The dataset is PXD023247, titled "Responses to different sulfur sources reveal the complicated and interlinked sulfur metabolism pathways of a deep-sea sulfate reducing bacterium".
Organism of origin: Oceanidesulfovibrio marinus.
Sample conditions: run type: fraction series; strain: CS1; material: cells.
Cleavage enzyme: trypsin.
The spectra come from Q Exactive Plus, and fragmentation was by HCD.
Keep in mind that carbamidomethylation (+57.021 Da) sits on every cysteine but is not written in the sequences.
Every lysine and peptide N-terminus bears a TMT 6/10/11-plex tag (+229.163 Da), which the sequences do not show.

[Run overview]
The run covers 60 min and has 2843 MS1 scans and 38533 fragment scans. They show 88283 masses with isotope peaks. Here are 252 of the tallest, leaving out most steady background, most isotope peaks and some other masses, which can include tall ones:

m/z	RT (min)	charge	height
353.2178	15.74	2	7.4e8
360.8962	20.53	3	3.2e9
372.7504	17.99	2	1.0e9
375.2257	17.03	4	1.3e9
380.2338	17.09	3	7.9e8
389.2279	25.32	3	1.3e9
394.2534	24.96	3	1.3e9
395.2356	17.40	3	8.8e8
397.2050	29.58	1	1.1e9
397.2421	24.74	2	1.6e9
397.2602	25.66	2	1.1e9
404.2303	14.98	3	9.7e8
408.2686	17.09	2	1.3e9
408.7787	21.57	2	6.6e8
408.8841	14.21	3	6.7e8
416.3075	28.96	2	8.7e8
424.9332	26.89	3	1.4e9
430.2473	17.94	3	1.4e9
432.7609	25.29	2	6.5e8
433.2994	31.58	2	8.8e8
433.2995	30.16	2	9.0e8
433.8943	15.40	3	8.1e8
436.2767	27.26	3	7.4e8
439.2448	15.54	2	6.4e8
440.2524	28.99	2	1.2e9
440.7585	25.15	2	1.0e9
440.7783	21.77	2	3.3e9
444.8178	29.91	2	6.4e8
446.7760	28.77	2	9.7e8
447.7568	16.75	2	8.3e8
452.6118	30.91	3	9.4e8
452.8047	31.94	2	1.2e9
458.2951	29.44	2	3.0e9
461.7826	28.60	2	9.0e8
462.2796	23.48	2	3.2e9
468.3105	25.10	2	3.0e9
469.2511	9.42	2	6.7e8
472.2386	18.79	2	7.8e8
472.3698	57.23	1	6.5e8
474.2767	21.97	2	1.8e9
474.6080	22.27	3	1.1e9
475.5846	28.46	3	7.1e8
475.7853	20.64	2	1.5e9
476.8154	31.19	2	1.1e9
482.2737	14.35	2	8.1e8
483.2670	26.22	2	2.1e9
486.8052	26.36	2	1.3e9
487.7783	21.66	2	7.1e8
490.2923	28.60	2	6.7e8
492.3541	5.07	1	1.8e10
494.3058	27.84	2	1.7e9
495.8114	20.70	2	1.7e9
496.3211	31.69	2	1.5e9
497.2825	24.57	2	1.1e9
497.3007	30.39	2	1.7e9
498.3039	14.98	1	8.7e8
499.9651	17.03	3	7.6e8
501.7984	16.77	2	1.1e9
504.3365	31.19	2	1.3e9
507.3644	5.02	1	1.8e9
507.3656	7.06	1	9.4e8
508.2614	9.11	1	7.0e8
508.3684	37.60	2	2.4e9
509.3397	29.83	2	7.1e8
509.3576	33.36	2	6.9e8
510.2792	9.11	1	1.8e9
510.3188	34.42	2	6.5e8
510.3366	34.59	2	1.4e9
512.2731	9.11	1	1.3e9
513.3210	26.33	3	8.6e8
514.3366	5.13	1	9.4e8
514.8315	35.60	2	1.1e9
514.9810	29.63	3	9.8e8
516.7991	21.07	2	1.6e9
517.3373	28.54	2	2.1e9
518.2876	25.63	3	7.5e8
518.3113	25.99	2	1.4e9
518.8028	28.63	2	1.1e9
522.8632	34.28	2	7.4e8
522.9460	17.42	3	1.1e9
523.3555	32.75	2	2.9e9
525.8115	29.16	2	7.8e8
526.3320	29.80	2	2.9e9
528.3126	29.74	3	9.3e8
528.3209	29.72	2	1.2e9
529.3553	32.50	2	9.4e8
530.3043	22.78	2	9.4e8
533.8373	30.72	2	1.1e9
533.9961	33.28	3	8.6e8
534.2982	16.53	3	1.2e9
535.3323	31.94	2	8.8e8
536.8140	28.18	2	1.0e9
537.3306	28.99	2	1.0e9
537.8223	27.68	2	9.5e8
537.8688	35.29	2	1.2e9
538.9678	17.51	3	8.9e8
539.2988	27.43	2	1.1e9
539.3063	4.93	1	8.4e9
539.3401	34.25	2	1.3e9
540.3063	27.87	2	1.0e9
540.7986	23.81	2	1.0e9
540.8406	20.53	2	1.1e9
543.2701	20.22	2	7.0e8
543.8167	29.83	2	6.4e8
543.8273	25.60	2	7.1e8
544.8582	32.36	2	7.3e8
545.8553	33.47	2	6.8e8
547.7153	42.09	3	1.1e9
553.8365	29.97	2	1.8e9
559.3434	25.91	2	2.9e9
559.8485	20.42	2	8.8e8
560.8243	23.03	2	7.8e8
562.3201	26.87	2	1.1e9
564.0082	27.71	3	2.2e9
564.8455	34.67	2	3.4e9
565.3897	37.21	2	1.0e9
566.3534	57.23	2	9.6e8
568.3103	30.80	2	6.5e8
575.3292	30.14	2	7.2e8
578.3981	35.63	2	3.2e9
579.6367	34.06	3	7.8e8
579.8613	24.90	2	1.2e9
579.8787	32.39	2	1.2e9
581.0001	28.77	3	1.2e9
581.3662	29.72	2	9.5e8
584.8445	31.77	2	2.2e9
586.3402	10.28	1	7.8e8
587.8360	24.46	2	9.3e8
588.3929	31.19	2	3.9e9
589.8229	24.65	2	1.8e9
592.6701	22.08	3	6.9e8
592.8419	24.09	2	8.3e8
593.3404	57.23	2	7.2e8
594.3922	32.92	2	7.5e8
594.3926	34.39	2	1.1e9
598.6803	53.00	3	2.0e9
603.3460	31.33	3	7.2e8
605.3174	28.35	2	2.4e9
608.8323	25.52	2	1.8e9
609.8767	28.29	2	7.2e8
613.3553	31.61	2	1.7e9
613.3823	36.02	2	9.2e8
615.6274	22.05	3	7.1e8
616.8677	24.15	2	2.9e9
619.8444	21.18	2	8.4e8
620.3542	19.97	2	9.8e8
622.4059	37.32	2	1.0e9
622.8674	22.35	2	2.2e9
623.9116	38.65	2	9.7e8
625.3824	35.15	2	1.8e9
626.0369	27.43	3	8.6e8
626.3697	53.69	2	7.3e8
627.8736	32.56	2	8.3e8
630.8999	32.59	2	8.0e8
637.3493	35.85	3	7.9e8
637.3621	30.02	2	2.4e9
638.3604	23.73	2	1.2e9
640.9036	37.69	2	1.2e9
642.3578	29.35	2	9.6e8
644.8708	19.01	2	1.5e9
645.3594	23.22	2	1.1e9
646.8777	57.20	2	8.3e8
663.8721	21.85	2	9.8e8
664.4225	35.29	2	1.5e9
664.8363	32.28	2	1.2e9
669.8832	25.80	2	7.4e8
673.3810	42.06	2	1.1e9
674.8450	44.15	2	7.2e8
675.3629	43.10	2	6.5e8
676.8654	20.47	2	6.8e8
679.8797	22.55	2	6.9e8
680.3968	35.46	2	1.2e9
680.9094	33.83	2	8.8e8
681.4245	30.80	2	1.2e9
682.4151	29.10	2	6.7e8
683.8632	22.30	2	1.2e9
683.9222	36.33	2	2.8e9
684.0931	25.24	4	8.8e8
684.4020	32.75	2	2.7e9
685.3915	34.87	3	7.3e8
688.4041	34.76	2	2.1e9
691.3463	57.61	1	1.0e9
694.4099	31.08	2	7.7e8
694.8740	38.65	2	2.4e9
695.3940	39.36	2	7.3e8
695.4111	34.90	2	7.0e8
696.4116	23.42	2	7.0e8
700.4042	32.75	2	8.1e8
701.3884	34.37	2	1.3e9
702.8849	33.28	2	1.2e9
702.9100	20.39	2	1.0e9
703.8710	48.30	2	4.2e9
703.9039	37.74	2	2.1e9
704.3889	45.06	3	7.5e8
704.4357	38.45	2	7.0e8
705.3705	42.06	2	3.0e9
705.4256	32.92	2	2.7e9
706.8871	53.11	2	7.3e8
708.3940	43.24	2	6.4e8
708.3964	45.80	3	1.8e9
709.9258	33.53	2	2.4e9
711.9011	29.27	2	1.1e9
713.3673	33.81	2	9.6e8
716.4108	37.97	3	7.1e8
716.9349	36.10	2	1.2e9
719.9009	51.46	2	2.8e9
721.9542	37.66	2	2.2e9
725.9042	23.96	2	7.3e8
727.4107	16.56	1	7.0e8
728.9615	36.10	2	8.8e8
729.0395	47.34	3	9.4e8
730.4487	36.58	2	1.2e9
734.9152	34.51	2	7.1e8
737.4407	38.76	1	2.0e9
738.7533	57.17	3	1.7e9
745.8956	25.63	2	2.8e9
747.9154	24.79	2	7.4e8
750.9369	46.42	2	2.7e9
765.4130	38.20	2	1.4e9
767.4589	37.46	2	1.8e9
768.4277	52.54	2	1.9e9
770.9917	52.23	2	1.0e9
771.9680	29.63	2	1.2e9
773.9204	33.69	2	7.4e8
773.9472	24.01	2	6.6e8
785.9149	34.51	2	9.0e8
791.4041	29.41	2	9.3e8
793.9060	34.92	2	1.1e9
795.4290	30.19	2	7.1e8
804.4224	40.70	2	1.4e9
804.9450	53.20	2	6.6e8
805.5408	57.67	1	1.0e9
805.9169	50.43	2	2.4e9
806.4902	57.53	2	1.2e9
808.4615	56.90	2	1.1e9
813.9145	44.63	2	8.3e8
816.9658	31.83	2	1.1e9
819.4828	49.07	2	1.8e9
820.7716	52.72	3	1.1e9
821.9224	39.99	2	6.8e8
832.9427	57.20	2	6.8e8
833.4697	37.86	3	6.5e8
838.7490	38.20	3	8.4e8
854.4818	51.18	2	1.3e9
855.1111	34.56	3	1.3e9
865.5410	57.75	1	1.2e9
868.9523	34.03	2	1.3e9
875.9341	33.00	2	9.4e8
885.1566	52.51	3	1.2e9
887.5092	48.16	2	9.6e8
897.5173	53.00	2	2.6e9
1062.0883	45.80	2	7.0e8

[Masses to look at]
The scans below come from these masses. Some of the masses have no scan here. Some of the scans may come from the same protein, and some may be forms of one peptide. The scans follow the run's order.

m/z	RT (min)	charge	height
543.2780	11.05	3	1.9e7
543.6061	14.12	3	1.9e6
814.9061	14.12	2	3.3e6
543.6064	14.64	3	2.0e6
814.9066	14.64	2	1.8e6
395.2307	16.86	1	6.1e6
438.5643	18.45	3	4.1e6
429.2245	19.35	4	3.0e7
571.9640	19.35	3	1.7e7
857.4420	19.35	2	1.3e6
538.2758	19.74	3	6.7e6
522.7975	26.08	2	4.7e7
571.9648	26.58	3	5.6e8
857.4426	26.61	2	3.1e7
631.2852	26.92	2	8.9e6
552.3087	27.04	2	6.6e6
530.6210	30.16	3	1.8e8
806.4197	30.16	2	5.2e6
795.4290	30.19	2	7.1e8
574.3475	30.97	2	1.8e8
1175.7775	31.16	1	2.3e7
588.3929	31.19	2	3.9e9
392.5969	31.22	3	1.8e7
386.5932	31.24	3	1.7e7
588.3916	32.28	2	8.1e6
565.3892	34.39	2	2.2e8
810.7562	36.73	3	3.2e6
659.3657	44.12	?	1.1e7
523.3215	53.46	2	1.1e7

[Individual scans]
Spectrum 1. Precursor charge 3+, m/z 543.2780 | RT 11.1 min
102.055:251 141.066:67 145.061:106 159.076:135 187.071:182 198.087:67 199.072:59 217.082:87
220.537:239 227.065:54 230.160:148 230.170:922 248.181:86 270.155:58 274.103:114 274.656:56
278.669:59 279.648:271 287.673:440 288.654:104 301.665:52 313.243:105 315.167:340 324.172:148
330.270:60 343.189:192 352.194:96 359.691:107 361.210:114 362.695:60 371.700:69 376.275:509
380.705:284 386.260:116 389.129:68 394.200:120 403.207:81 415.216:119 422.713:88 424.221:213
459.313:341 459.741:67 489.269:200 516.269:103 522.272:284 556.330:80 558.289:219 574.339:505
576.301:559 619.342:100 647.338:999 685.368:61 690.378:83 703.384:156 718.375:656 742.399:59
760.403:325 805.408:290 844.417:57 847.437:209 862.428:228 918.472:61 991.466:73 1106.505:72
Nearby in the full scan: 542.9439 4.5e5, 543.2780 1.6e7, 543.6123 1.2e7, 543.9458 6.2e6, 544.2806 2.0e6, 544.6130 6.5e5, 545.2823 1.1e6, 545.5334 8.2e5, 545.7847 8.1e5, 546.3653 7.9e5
Fragment assignments: 376.275 = y1 +K; 361.210 = b1 +M; 489.269 = b2 +Q; 576.301 = b3 +S; 647.338 = b4 +A; 718.375 = b5 +A; 805.408 = b6 +S; 862.428 = b7 +G; 991.466 = b8 +E; 459.313 = y2-CH4SO; 619.342 = y3-H2O; 403.207 = y5-H2O(2+); 558.289 = b3-H2O; 844.417 = b7-H2O; 690.378 = a5; 274.103 = int SGE; 102.055 = Imm-E; 230.170 = tag ion
ID: MQSAASGENM[+15.9949]K (0.99)

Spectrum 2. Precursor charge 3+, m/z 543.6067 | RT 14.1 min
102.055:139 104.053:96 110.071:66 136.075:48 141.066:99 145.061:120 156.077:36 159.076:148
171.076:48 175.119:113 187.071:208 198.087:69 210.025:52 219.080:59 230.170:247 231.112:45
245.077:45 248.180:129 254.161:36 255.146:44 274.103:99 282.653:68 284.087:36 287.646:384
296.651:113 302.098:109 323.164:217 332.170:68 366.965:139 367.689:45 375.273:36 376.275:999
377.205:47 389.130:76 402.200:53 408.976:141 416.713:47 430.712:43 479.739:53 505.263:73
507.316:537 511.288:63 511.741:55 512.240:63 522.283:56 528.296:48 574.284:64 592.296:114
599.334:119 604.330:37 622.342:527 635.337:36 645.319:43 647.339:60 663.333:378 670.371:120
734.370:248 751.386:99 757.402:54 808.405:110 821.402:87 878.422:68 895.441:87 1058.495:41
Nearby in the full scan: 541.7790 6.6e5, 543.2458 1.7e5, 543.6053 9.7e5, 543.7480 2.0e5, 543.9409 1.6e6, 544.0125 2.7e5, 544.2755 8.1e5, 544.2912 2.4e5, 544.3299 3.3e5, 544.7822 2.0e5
Fragment assignments: 376.275 = y1 +K; 507.316 = y2 +M; 254.161 = y2(2+); 622.342 = y3 +N[+0.9840]; 751.386 = y4 +E; 808.405 = y5 +G; 895.441 = y6 +S; 377.205 = b1 +M[+15.9949]; 505.263 = b2 +Q; 592.296 = b3 +S; 663.333 = b4 +A; 734.370 = b5 +A; 821.402 = b6 +S; 878.422 = b7 +G; 604.330 = y3-H2O; 528.296 = b3-CH4SO; 574.284 = b3-H2O; 599.334 = b4-CH4SO; 645.319 = b4-H2O; 670.371 = b5-CH4SO; 757.402 = b6-CH4SO; 1058.495 = b9-CH4SO; 635.337 = a4; 141.066 = int SA-H2O; 145.061 = int SG; 159.076 = int SA; 187.071 = int GE; 245.077 = int EN[+0.9840]; 274.103 = int SGE; 284.087 = int GEN[+0.9840]-H2O; 302.098 = int GEN[+0.9840]; 389.130 = int SGEN[+0.9840]; 102.055 = Imm-E; 104.053 = Imm-M; 230.170 = tag ion
ID: M[+15.9949]QSAASGEN[+0.9840]MK (0.99)

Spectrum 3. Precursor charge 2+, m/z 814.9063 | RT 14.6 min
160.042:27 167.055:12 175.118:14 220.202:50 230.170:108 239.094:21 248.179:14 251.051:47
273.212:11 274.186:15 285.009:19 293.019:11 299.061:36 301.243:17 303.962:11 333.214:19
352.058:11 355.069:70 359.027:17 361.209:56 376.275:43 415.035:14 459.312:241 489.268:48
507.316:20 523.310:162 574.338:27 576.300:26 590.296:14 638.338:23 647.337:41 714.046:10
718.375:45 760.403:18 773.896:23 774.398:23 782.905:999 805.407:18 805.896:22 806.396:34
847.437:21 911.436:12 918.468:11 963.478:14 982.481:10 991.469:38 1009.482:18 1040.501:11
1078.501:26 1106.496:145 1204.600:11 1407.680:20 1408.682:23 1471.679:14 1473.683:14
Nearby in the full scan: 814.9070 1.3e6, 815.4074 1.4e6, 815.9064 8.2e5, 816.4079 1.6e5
Against scan 1, the neutral mass is about 0.99 Da heavier. Shared peaks include scan 1's b1, b2, b3, b4, b5, b6, b8 and y1.
Fragment assignments: 376.275 = y1 +K; 523.310 = y2 +M[+15.9949]; 638.338 = y3 +N[+0.9840]; 911.436 = y6 +SGE; 361.209 = b1 +M; 489.268 = b2 +Q; 576.300 = b3 +S; 647.337 = b4 +A; 718.375 = b5 +A; 805.407 = b6 +S; 991.469 = b8 +GE; 1106.496 = b9 +N[+0.9840]; 459.312 = y2-CH4SO; 574.338 = y3-CH4SO; 760.403 = y5-CH4SO; 847.437 = y6-CH4SO; 918.468 = y7-CH4SO; 1204.600 = y10-CH4SO; 333.214 = a1; 963.478 = a8; 1078.501 = a9; 782.905 = parent-CH4SO(2+); 805.896 = parent-H2O(2+); 806.396 = parent-NH3(2+); 230.170 = tag ion
ID: MQSAASGEN[+0.9840]M[+15.9949]K (0.99)

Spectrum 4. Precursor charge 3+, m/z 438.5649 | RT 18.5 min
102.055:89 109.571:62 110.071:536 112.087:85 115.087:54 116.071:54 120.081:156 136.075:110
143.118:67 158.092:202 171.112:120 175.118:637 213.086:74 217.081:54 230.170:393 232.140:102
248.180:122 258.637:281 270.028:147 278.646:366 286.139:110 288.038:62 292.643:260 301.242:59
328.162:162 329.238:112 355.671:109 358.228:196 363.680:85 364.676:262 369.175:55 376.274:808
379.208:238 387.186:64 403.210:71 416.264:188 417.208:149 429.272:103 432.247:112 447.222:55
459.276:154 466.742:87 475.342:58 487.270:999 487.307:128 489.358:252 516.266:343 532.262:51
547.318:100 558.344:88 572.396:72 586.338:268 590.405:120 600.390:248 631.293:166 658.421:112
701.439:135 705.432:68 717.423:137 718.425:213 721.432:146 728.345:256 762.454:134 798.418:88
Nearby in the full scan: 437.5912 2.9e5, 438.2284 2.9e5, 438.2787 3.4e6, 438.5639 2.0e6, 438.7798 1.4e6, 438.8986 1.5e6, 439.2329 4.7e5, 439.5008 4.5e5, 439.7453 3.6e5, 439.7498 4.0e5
Fragment assignments: 175.118 = y1 +R; 232.140 = y2 +G; 379.208 = y3 +F; 516.266 = y4 +H; 258.637 = y4(2+); 631.293 = y5 +D; 728.345 = y6 +P; 364.676 = y6(2+); 358.228 = b2 +GA; 487.270 = b3 +E; 586.338 = b4 +V; 798.418 = b6 +PD; 158.092 = y1-NH3; 355.671 = y6-H2O(2+); 459.276 = a3; 558.344 = a4; 213.086 = int PD; 102.055 = Imm-E; 110.071 = Imm-H; 112.087 = Imm-R-NH3; 120.081 = Imm-F; 230.170 = tag ion
ID: GAEVPDHFGR (0.99)

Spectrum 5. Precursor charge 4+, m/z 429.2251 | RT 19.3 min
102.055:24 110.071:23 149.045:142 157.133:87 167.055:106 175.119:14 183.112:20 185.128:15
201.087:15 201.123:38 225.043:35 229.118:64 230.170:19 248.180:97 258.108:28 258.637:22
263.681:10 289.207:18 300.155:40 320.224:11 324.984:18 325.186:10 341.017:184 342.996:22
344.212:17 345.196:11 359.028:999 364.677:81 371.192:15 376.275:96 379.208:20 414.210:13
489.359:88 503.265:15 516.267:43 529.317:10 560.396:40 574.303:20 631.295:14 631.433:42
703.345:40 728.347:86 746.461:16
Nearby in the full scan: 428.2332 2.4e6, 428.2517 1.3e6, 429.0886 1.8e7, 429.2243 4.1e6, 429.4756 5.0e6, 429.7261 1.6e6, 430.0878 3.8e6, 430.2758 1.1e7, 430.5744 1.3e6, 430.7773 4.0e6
Relative to scan 4, the neutral mass is about 400.20 Da heavier. Shared peaks include scan 4's y1, y3, y4, y4(2+), y5, y6 and y6(2+).
Fragment assignments: 175.119 = y1 +R; 379.208 = y3 +FG; 516.267 = y4 +H; 258.637 = y4(2+); 631.295 = y5 +D; 728.347 = y6 +P; 364.677 = y6(2+); 414.210 = y7(2+) +V; 102.055 = Imm-E; 110.071 = Imm-H; 230.170 = tag ion
ID: ALSEGAEVPDHFGR (0.90)

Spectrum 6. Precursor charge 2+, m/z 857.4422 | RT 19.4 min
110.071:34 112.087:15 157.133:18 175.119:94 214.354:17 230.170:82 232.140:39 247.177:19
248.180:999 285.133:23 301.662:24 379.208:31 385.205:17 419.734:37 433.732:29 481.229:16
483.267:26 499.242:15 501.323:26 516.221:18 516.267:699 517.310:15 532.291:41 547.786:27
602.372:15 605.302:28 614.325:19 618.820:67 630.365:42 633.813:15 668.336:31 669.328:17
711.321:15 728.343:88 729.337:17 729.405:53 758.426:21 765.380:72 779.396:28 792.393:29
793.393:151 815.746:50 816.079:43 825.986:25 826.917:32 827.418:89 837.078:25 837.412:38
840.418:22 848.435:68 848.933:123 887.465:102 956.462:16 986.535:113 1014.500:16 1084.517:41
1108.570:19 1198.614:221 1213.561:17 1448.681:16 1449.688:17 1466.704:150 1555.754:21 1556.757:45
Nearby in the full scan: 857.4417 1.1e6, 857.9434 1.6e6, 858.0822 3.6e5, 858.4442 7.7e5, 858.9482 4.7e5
Same neutral mass as scan 5, in a different charge state and at about the same time. The peaks in common include that scan's y1, y3, y4 and y6.
Fragment assignments: 175.119 = y1 +R; 232.140 = y2 +G; 379.208 = y3 +F; 516.267 = y4 +H; 728.343 = y6 +PD; 827.418 = y7 +V; 956.462 = y8 +E; 1084.517 = y10 +GA; 1213.561 = y11 +E; 501.323 = b3 +ALS; 630.365 = b4 +E; 758.426 = b6 +GA; 887.465 = b7 +E; 986.535 = b8 +V; 1198.614 = b10 +PD; 668.336 = b11(2+) +H; 499.242 = y4-NH3; 711.321 = y6-NH3; 602.372 = a4; 848.435 = parent-H2O(2+); 848.933 = parent-NH3(2+); 285.133 = int HF; 110.071 = Imm-H; 112.087 = Imm-R-NH3; 230.170 = tag ion
ID: ALSEGAEVPDHFGR (0.99)

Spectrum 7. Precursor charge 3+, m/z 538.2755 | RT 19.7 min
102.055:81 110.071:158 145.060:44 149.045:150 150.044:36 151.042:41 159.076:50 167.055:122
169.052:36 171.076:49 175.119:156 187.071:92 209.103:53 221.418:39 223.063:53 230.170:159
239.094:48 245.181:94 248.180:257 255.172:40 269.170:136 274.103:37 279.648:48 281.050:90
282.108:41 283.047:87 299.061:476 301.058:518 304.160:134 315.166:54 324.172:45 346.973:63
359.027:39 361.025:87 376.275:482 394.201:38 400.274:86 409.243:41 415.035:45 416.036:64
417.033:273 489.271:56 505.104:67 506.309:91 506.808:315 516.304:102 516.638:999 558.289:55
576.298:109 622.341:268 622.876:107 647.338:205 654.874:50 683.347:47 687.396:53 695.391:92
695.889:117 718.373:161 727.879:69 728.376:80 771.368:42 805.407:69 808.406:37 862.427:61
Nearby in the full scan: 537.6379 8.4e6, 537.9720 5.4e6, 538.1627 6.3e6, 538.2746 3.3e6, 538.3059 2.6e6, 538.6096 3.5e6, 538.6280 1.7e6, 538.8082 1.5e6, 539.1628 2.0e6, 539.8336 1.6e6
Relative to scan 3, the neutral mass is about 15.99 Da lighter. The peaks in common include scan 3's b2, b3, b4, b5, b6 and y1. Shifted by that mass: that scan's y3 to 622.341.
Fragment assignments: 376.275 = y1 +K; 622.341 = y3 +N[+0.9840]M; 808.406 = y5 +GE; 489.271 = b2 +MQ; 576.298 = b3 +S; 647.338 = b4 +A; 718.373 = b5 +A; 805.407 = b6 +S; 862.427 = b7 +G; 558.289 = b3-H2O; 102.055 = Imm-E; 230.170 = tag ion
ID: MQSAASGEN[+0.9840]MK (0.95)

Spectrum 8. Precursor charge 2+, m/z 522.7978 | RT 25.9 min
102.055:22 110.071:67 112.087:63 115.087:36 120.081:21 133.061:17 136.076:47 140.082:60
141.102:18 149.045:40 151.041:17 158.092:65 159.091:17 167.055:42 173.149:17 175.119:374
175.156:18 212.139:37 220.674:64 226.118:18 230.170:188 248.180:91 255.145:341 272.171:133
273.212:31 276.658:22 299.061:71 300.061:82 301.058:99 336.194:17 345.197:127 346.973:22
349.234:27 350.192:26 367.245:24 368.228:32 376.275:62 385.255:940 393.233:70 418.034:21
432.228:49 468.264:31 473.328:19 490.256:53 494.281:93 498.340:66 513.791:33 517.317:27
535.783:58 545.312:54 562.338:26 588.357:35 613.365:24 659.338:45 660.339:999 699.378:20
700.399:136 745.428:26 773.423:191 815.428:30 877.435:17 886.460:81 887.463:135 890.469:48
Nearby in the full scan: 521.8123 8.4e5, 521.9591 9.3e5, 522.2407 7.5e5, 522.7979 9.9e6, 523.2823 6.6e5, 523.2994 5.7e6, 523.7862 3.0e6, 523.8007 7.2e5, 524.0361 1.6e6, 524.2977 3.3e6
Fragment assignments: 175.119 = y1 +R; 272.171 = y2 +P; 385.255 = y3 +L; 613.365 = y5 +LD; 700.399 = y6 +S; 345.197 = b1 +D; 432.228 = b2 +S; 545.312 = b3 +L; 660.339 = b4 +D; 773.423 = b5 +L; 158.092 = y1-NH3; 255.145 = y2-NH3; 367.245 = y3-H2O; 368.228 = y3-NH3; 517.317 = a3; 745.428 = a5; 513.791 = parent-H2O(2+); 112.087 = Imm-R-NH3; 230.170 = tag ion
ID: DSLDLPR (0.99)

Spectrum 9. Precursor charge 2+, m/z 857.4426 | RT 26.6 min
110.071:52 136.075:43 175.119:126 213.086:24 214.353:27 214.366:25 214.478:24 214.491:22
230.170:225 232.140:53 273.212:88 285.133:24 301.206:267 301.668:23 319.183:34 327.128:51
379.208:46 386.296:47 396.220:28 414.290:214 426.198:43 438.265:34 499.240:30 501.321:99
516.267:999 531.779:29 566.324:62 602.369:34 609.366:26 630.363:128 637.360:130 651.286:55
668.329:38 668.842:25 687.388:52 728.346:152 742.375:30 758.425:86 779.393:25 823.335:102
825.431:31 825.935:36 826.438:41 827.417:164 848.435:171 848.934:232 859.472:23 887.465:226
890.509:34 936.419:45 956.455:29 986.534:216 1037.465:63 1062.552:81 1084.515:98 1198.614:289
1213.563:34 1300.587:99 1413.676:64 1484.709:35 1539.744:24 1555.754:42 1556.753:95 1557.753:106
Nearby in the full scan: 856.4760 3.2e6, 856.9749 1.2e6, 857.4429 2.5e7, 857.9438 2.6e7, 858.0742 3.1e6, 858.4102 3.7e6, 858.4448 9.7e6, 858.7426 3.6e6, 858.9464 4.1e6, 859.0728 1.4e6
Same neutral mass as scan 5, at another charge, but 7 min later. Shared peaks include scan 5's y1, y3, y4 and y6.
Fragment assignments: 175.119 = y1 +R; 232.140 = y2 +G; 379.208 = y3 +F; 516.267 = y4 +H; 728.346 = y6 +PD; 827.417 = y7 +V; 956.455 = y8 +E; 1084.515 = y10 +GA; 1213.563 = y11 +E; 1300.587 = y12 +S; 1413.676 = y13 +L; 301.206 = b1 +A; 414.290 = b2 +L; 501.321 = b3 +S; 630.363 = b4 +E; 687.388 = b5 +G; 758.425 = b6 +A; 887.465 = b7 +E; 986.534 = b8 +V; 1198.614 = b10 +PD; 499.240 = y4-NH3; 273.212 = a1; 386.296 = a2; 602.369 = a4; 859.472 = a7; 848.435 = parent-H2O(2+); 848.934 = parent-NH3(2+); 213.086 = int PD; 285.133 = int HF; 110.071 = Imm-H; 230.170 = tag ion
ID: ALSEGAEVPDHFGR (0.99)
Another precursor seems to contribute: HAQAPGVGDPDNFTLGDCSTQR [z=3] - 438.265 = b2; 566.324 = b3; 637.360 = b4; 651.286 = y5; 823.335 = y7; 936.419 = y8; 1037.465 = y9; 1062.552 = b9

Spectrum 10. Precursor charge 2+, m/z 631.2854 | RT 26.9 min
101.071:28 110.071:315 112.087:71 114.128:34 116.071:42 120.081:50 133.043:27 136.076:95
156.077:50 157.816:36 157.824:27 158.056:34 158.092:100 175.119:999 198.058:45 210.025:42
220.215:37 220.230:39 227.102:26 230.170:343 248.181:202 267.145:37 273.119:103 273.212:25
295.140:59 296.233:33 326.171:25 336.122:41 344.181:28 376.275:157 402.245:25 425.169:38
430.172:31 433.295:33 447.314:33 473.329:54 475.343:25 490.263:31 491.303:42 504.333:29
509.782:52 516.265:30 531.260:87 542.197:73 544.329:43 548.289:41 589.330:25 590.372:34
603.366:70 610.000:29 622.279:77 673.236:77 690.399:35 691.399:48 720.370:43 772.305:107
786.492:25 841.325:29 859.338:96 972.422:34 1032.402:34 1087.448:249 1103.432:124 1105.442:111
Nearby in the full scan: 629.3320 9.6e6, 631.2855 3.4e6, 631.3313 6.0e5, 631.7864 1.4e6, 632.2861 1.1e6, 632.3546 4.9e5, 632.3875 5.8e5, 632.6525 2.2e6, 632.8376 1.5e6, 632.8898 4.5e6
Fragment assignments: -
ID: no reliable match

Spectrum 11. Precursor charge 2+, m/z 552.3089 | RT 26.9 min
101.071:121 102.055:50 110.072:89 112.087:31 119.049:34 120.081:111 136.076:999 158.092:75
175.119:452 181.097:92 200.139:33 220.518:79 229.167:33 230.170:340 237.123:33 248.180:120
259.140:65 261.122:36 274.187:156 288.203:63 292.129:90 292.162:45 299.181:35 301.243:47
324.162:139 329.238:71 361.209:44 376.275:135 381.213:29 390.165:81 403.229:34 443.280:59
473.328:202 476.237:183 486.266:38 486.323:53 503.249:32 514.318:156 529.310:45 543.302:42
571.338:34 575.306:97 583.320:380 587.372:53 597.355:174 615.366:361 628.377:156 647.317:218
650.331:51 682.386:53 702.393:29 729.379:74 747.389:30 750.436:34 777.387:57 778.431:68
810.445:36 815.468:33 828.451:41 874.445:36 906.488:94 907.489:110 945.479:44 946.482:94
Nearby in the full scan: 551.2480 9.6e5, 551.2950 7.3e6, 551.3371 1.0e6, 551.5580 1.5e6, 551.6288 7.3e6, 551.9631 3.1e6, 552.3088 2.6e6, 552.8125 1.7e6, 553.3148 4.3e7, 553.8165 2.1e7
Fragment assignments: 175.119 = y1 +R; 529.310 = y5; 628.377 = y6 +V; 361.209 = b1 +M; 476.237 = b2 +D; 575.306 = b3 +V; 729.379 = b5 +PG; 828.451 = b6 +V; 158.092 = y1-NH3; 259.140 = y2-NH3; 810.445 = b6-H2O; 543.302 = parent-H2O(2+); 112.087 = Imm-R-NH3; 230.170 = tag ion
ID: MDVPGVTR (0.99)

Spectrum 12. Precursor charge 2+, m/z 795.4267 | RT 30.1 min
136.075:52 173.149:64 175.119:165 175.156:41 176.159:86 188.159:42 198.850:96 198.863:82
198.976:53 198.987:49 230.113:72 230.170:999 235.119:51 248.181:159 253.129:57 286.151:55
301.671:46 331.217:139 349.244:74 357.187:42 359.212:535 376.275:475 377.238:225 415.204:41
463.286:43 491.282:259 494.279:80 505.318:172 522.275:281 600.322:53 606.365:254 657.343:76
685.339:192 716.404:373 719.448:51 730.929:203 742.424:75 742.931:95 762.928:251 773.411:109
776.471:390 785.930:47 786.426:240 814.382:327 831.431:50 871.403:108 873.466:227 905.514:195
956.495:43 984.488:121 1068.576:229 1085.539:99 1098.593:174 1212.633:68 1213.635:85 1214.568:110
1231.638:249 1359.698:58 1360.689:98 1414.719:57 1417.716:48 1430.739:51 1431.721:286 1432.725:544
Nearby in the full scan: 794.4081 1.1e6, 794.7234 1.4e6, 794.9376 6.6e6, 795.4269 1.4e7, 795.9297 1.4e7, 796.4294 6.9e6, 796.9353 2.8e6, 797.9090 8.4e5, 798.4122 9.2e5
Fragment assignments: 376.275 = y1 +K; 505.318 = y2 +E; 606.365 = y3 +T; 719.448 = y4 +L; 776.471 = y5 +G; 905.514 = y6 +E; 1068.576 = y7 +Y; 1231.638 = y8 +Y; 359.212 = b1 +E; 522.275 = b2 +Y; 685.339 = b3 +Y; 814.382 = b4 +E; 871.403 = b5 +G; 984.488 = b6 +L; 1085.539 = b7 +T; 1214.568 = b8 +E; 1213.635 = y8-H2O; 331.217 = a1; 494.279 = a2; 657.343 = a3; 956.495 = a6; 786.426 = parent-H2O(2+); 136.075 = Imm-Y; 230.170 = tag ion
ID: EYYEGLTEK (0.99)

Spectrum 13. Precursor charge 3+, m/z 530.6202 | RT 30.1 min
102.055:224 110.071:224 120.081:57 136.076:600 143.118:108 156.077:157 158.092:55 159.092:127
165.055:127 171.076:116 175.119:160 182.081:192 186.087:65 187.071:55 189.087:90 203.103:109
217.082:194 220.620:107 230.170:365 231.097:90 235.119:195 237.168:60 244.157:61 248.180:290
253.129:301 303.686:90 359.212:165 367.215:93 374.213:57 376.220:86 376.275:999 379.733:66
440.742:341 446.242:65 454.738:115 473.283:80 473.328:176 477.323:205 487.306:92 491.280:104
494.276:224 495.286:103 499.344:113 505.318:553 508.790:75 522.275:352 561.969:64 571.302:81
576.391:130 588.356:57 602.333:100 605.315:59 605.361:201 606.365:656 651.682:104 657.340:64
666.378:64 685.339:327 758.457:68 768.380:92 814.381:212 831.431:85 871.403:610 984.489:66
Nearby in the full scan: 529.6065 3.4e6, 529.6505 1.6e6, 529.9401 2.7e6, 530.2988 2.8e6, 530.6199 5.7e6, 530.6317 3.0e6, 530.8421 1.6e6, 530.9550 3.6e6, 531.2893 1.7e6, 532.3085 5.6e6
Same neutral mass as scan 12, in a different charge state and at about the same time. Shared peaks include that scan's b2, b3, b4, b5, b6, y1, y2 and y3.
Fragment assignments: 376.275 = y1 +K; 505.318 = y2 +E; 606.365 = y3 +T; 303.686 = y3(2+); 359.212 = b1 +E; 522.275 = b2 +Y; 685.339 = b3 +Y; 814.381 = b4 +E; 871.403 = b5 +G; 984.489 = b6 +L; 487.306 = y2-H2O; 244.157 = y2-H2O(2+); 588.356 = y3-H2O; 758.457 = y5-H2O; 379.733 = y5-H2O(2+); 494.276 = a2; 657.340 = a3; 187.071 = int EG; 203.103 = int TE-CO; 231.097 = int TE; 102.055 = Imm-E; 136.076 = Imm-Y; 230.170 = tag ion
ID: EYYEGLTEK (0.99)

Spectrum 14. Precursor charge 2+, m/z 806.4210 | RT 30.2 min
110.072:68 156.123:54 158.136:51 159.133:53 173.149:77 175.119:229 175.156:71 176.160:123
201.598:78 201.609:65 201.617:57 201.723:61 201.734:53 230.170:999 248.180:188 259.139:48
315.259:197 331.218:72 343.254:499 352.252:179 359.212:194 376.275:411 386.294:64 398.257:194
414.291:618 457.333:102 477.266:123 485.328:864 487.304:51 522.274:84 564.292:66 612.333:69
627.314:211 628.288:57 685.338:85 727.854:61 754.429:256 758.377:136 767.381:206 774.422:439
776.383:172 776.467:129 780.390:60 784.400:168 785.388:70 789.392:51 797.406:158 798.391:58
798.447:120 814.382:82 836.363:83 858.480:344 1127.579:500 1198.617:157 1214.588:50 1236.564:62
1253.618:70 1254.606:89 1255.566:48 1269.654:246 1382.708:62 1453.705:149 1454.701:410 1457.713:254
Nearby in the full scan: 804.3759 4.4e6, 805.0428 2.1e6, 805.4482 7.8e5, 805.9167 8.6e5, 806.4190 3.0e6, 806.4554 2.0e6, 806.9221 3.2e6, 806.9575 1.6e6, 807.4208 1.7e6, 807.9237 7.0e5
Fragment assignments: 376.275 = y1 +K; 776.467 = y5; 1253.618 = y8 +YYE[+21.9819]; 627.314 = y8(2+); 359.212 = b1 +E; 522.274 = b2 +Y; 685.338 = b3 +Y; 836.363 = b4 +E[+21.9819]; 1236.564 = b8; 487.304 = y2-H2O; 331.218 = a1; 797.406 = parent-H2O(2+); 230.170 = tag ion
ID: EYYEGLTEK plus a sodium ion in place of a proton (+21.982 Da), site not determined (0.40); another sequence or form (0.60)

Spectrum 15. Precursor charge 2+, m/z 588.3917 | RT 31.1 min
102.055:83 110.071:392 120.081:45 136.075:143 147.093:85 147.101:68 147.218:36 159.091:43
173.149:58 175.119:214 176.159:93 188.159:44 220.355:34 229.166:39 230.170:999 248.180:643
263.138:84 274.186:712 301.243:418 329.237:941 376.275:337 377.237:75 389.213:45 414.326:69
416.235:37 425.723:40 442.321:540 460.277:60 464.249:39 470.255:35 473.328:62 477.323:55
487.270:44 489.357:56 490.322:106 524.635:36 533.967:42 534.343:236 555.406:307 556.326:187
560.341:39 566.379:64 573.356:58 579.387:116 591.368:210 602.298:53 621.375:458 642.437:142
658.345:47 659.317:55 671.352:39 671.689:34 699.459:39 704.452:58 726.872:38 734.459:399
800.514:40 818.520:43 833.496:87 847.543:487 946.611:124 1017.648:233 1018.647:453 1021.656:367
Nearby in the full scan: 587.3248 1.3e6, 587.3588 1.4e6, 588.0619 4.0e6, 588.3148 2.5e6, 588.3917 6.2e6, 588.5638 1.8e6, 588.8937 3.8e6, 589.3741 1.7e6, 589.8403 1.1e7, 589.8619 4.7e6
Fragment assignments: 376.275 = y1 +K; 477.323 = y2 +T; 534.343 = y3 +G; 621.375 = y4 +S; 734.459 = y5 +L; 847.543 = y6 +I; 329.237 = b1 +V; 442.321 = b2 +I; 555.406 = b3 +L; 642.437 = b4 +S; 699.459 = b5 +G; 301.243 = a1; 414.326 = a2; 579.387 = parent-H2O(2+); 230.170 = tag ion
ID: VILSGTK (0.99)

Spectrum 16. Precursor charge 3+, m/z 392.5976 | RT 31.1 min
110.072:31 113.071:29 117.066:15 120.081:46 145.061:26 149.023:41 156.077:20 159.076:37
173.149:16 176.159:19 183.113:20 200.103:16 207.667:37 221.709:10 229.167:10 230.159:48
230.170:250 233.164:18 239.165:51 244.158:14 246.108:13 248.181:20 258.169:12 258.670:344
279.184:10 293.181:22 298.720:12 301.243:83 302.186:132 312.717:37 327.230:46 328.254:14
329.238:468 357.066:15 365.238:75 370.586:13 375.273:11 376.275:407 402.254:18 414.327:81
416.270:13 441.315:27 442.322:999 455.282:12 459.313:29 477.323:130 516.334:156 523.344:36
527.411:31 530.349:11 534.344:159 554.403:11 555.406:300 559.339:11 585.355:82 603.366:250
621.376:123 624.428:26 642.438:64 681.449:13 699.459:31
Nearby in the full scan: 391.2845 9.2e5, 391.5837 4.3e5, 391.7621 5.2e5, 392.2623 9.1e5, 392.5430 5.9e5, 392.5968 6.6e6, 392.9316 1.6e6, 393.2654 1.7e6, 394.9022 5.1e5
Same neutral mass as scan 15, at another charge and at about the same time. Recurring here: that scan's b2, b3, b4, b5, y1, y2, y3 and y4.
Fragment assignments: 376.275 = y1 +K; 477.323 = y2 +T; 239.165 = y2(2+); 534.344 = y3 +G; 621.376 = y4 +S; 329.238 = b1 +V; 442.322 = b2 +I; 555.406 = b3 +L; 642.438 = b4 +S; 699.459 = b5 +G; 459.313 = y2-H2O; 230.159 = y2-H2O(2+); 516.334 = y3-H2O; 258.670 = y3-H2O(2+); 603.366 = y4-H2O; 302.186 = y4-H2O(2+); 624.428 = b4-H2O; 681.449 = b5-H2O; 301.243 = a1; 414.327 = a2; 527.411 = a3; 117.066 = int SG-CO; 145.061 = int SG; 159.076 = int GT; 246.108 = int SGT; 230.170 = tag ion
ID: VILSGTK (0.99)

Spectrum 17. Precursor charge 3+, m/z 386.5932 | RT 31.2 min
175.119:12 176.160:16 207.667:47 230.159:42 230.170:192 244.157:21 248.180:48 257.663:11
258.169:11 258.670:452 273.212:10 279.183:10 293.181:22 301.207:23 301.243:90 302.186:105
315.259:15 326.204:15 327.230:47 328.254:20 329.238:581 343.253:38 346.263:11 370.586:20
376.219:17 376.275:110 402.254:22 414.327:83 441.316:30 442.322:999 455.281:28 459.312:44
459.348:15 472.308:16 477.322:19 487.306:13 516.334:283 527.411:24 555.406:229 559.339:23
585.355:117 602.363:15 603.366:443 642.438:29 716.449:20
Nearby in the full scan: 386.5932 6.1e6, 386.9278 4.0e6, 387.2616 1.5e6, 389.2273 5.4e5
Relative to scan 15, this peptide measures about 18.01 Da lighter. Recurring here: scan 15's b1, b2, b3, b4 and y1. Moved by the same mass: scan 15's y2 to 459.312, y3 to 516.334, y4 to 603.366, y5 to 716.449.
Fragment assignments: 376.275 = y1 +K; 459.312 = y2 +T[-18.0106]; 230.159 = y2(2+); 516.334 = y3 +G; 258.670 = y3(2+); 603.366 = y4 +S; 302.186 = y4(2+); 716.449 = y5 +L; 329.238 = b1 +V; 442.322 = b2 +I; 555.406 = b3 +L; 642.438 = b4 +S; 585.355 = y4-H2O; 293.181 = y4-H2O(2+); 301.243 = a1; 414.327 = a2; 527.411 = a3; 230.170 = tag ion
ID: VILSGT[-18.0106]K (0.90)

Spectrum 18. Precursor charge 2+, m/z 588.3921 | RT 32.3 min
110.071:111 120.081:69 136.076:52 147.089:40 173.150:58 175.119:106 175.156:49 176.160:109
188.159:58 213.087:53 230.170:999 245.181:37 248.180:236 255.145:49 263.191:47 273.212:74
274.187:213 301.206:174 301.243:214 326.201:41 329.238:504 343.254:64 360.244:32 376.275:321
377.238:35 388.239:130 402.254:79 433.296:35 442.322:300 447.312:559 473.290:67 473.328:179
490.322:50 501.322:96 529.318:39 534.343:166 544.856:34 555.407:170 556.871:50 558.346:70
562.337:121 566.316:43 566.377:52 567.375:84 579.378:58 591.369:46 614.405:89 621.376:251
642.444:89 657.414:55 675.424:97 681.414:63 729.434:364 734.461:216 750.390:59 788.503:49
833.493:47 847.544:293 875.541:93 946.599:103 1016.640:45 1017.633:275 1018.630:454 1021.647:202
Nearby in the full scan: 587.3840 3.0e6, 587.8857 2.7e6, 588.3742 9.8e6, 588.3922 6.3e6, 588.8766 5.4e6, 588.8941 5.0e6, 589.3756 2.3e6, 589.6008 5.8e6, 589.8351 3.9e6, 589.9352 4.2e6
The same precursor as scan 15. Recurring here: that scan's b2, b3, b4, y1, y3, y4, y5 and y6.
Fragment assignments: 376.275 = y1 +K; 534.343 = y3 +GT; 621.376 = y4 +S; 734.461 = y5 +L; 847.544 = y6 +I; 329.238 = b1 +V; 442.322 = b2 +I; 555.407 = b3 +L; 642.444 = b4 +S; 301.243 = a1; 230.170 = tag ion
ID: VILSGTK (0.99)

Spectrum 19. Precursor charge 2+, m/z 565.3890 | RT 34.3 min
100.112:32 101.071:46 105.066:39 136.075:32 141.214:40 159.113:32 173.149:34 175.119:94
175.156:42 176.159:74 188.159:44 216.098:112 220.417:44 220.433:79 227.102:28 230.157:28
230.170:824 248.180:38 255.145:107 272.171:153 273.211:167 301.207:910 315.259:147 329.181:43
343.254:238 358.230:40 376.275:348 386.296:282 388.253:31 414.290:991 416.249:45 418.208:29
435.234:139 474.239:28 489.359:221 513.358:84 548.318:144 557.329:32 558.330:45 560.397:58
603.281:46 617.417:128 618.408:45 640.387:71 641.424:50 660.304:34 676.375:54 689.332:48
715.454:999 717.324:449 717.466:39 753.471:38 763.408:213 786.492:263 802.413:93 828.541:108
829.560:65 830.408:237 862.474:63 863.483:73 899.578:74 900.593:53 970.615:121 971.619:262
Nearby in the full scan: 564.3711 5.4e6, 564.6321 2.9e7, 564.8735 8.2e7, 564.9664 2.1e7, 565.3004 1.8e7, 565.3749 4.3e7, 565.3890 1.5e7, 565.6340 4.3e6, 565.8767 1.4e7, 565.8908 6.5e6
Fragment assignments: 376.275 = y1 +K; 489.359 = y2 +I; 560.397 = y3 +A; 617.417 = y4 +G; 301.207 = b1 +A; 414.290 = b2 +L; 513.358 = b3 +V; 273.211 = a1; 386.296 = a2; 230.170 = tag ion
ID: ALVGAIK (0.99)

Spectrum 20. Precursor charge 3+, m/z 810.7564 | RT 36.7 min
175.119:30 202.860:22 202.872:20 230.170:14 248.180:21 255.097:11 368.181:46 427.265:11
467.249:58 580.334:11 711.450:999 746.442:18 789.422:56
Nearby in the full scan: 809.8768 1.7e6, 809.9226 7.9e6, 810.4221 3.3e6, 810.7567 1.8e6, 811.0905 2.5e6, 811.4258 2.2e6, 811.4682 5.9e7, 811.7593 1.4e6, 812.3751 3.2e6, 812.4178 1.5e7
Fragment assignments: -
ID: unknown

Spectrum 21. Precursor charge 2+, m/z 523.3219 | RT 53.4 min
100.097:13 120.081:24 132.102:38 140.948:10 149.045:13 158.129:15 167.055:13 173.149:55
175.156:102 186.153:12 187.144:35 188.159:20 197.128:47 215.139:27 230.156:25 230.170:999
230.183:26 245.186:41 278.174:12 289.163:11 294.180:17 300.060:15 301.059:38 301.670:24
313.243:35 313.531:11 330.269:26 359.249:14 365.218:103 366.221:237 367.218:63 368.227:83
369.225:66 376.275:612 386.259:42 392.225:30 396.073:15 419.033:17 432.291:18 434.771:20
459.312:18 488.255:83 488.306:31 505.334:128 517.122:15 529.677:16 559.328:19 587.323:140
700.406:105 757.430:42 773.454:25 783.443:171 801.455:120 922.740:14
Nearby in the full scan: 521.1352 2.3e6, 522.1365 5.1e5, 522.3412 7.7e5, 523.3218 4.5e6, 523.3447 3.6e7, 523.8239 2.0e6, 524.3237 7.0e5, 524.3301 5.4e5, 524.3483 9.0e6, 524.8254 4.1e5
Fragment assignments: 132.102 = y1 +L; 245.186 = y2 +I; 488.255 = b2 +EE; 587.323 = b3 +V; 700.406 = b4 +L; 801.455 = b5 +T; 783.443 = b5-H2O; 559.328 = a3; 773.454 = a5; 230.170 = tag ion
ID: EEVLTIL (0.75); EEVLTLL (0.20)

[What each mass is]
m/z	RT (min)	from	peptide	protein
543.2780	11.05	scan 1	MQSAASGENM[+15.9949]K	sat
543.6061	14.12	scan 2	M[+15.9949]QSAASGEN[+0.9840]MK	sat
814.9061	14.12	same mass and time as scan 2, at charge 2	M[+15.9949]QSAASGEN[+0.9840]MK	sat
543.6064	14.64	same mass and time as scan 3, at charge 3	MQSAASGEN[+0.9840]M[+15.9949]K	sat
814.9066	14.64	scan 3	MQSAASGEN[+0.9840]M[+15.9949]K	sat
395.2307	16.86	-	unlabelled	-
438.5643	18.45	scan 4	GAEVPDHFGR	sat
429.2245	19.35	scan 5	ALSEGAEVPDHFGR	sat
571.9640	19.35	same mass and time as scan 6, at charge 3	ALSEGAEVPDHFGR	sat
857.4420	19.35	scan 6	ALSEGAEVPDHFGR	sat
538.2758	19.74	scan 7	MQSAASGEN[+0.9840]MK	sat
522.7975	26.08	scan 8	DSLDLPR	Hsp20/alpha crystallin family protein (A0A6P1ZF78)
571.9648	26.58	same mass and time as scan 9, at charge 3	ALSEGAEVPDHFGR	sat
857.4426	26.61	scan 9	ALSEGAEVPDHFGR	sat
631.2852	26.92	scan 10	unlabelled	-
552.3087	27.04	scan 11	MDVPGVTR	Hsp20/alpha crystallin family protein (A0A6P1ZF78)
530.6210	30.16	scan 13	EYYEGLTEK	sat
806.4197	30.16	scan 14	EYYEGLTEK and a sodium ion in place of a proton (+21.982 Da), position not fixed by the fragments (only a guess)	sat, if the peptide is right
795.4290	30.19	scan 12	EYYEGLTEK	sat
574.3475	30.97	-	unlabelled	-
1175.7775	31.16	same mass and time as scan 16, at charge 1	VILSGTK	sat
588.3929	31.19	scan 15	VILSGTK	sat
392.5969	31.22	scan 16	VILSGTK	sat
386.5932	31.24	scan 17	VILSGT[-18.0106]K	sat
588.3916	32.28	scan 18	VILSGTK	sat
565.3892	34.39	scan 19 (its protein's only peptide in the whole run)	ALVGAIK	Probable membrane transporter protein (A0A6P1ZDS7) (rests on one peptide)
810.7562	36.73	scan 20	unlabelled	-
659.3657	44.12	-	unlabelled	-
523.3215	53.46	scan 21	EEVLTIL (I or L uncertain)	sat

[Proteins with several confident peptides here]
- Scans 1, 2, 3, 4, 5, 6, 7, 9, 12, 13, 15, 16, 17, 18 and 21: 6 peptides of sulfate adenylyltransferase (sat, A0A6P1ZKR7). These scans cover residues 373-379, 383-403, 405-413 and 418-428 of its 428 residues. Scan 14 may belong here too.
- Scans 8 and 11: 2 peptides of Hsp20/alpha crystallin family protein (DQK91_13535, A0A6P1ZF78). These scans cover residues 11-17 and 35-42 of its 129 residues.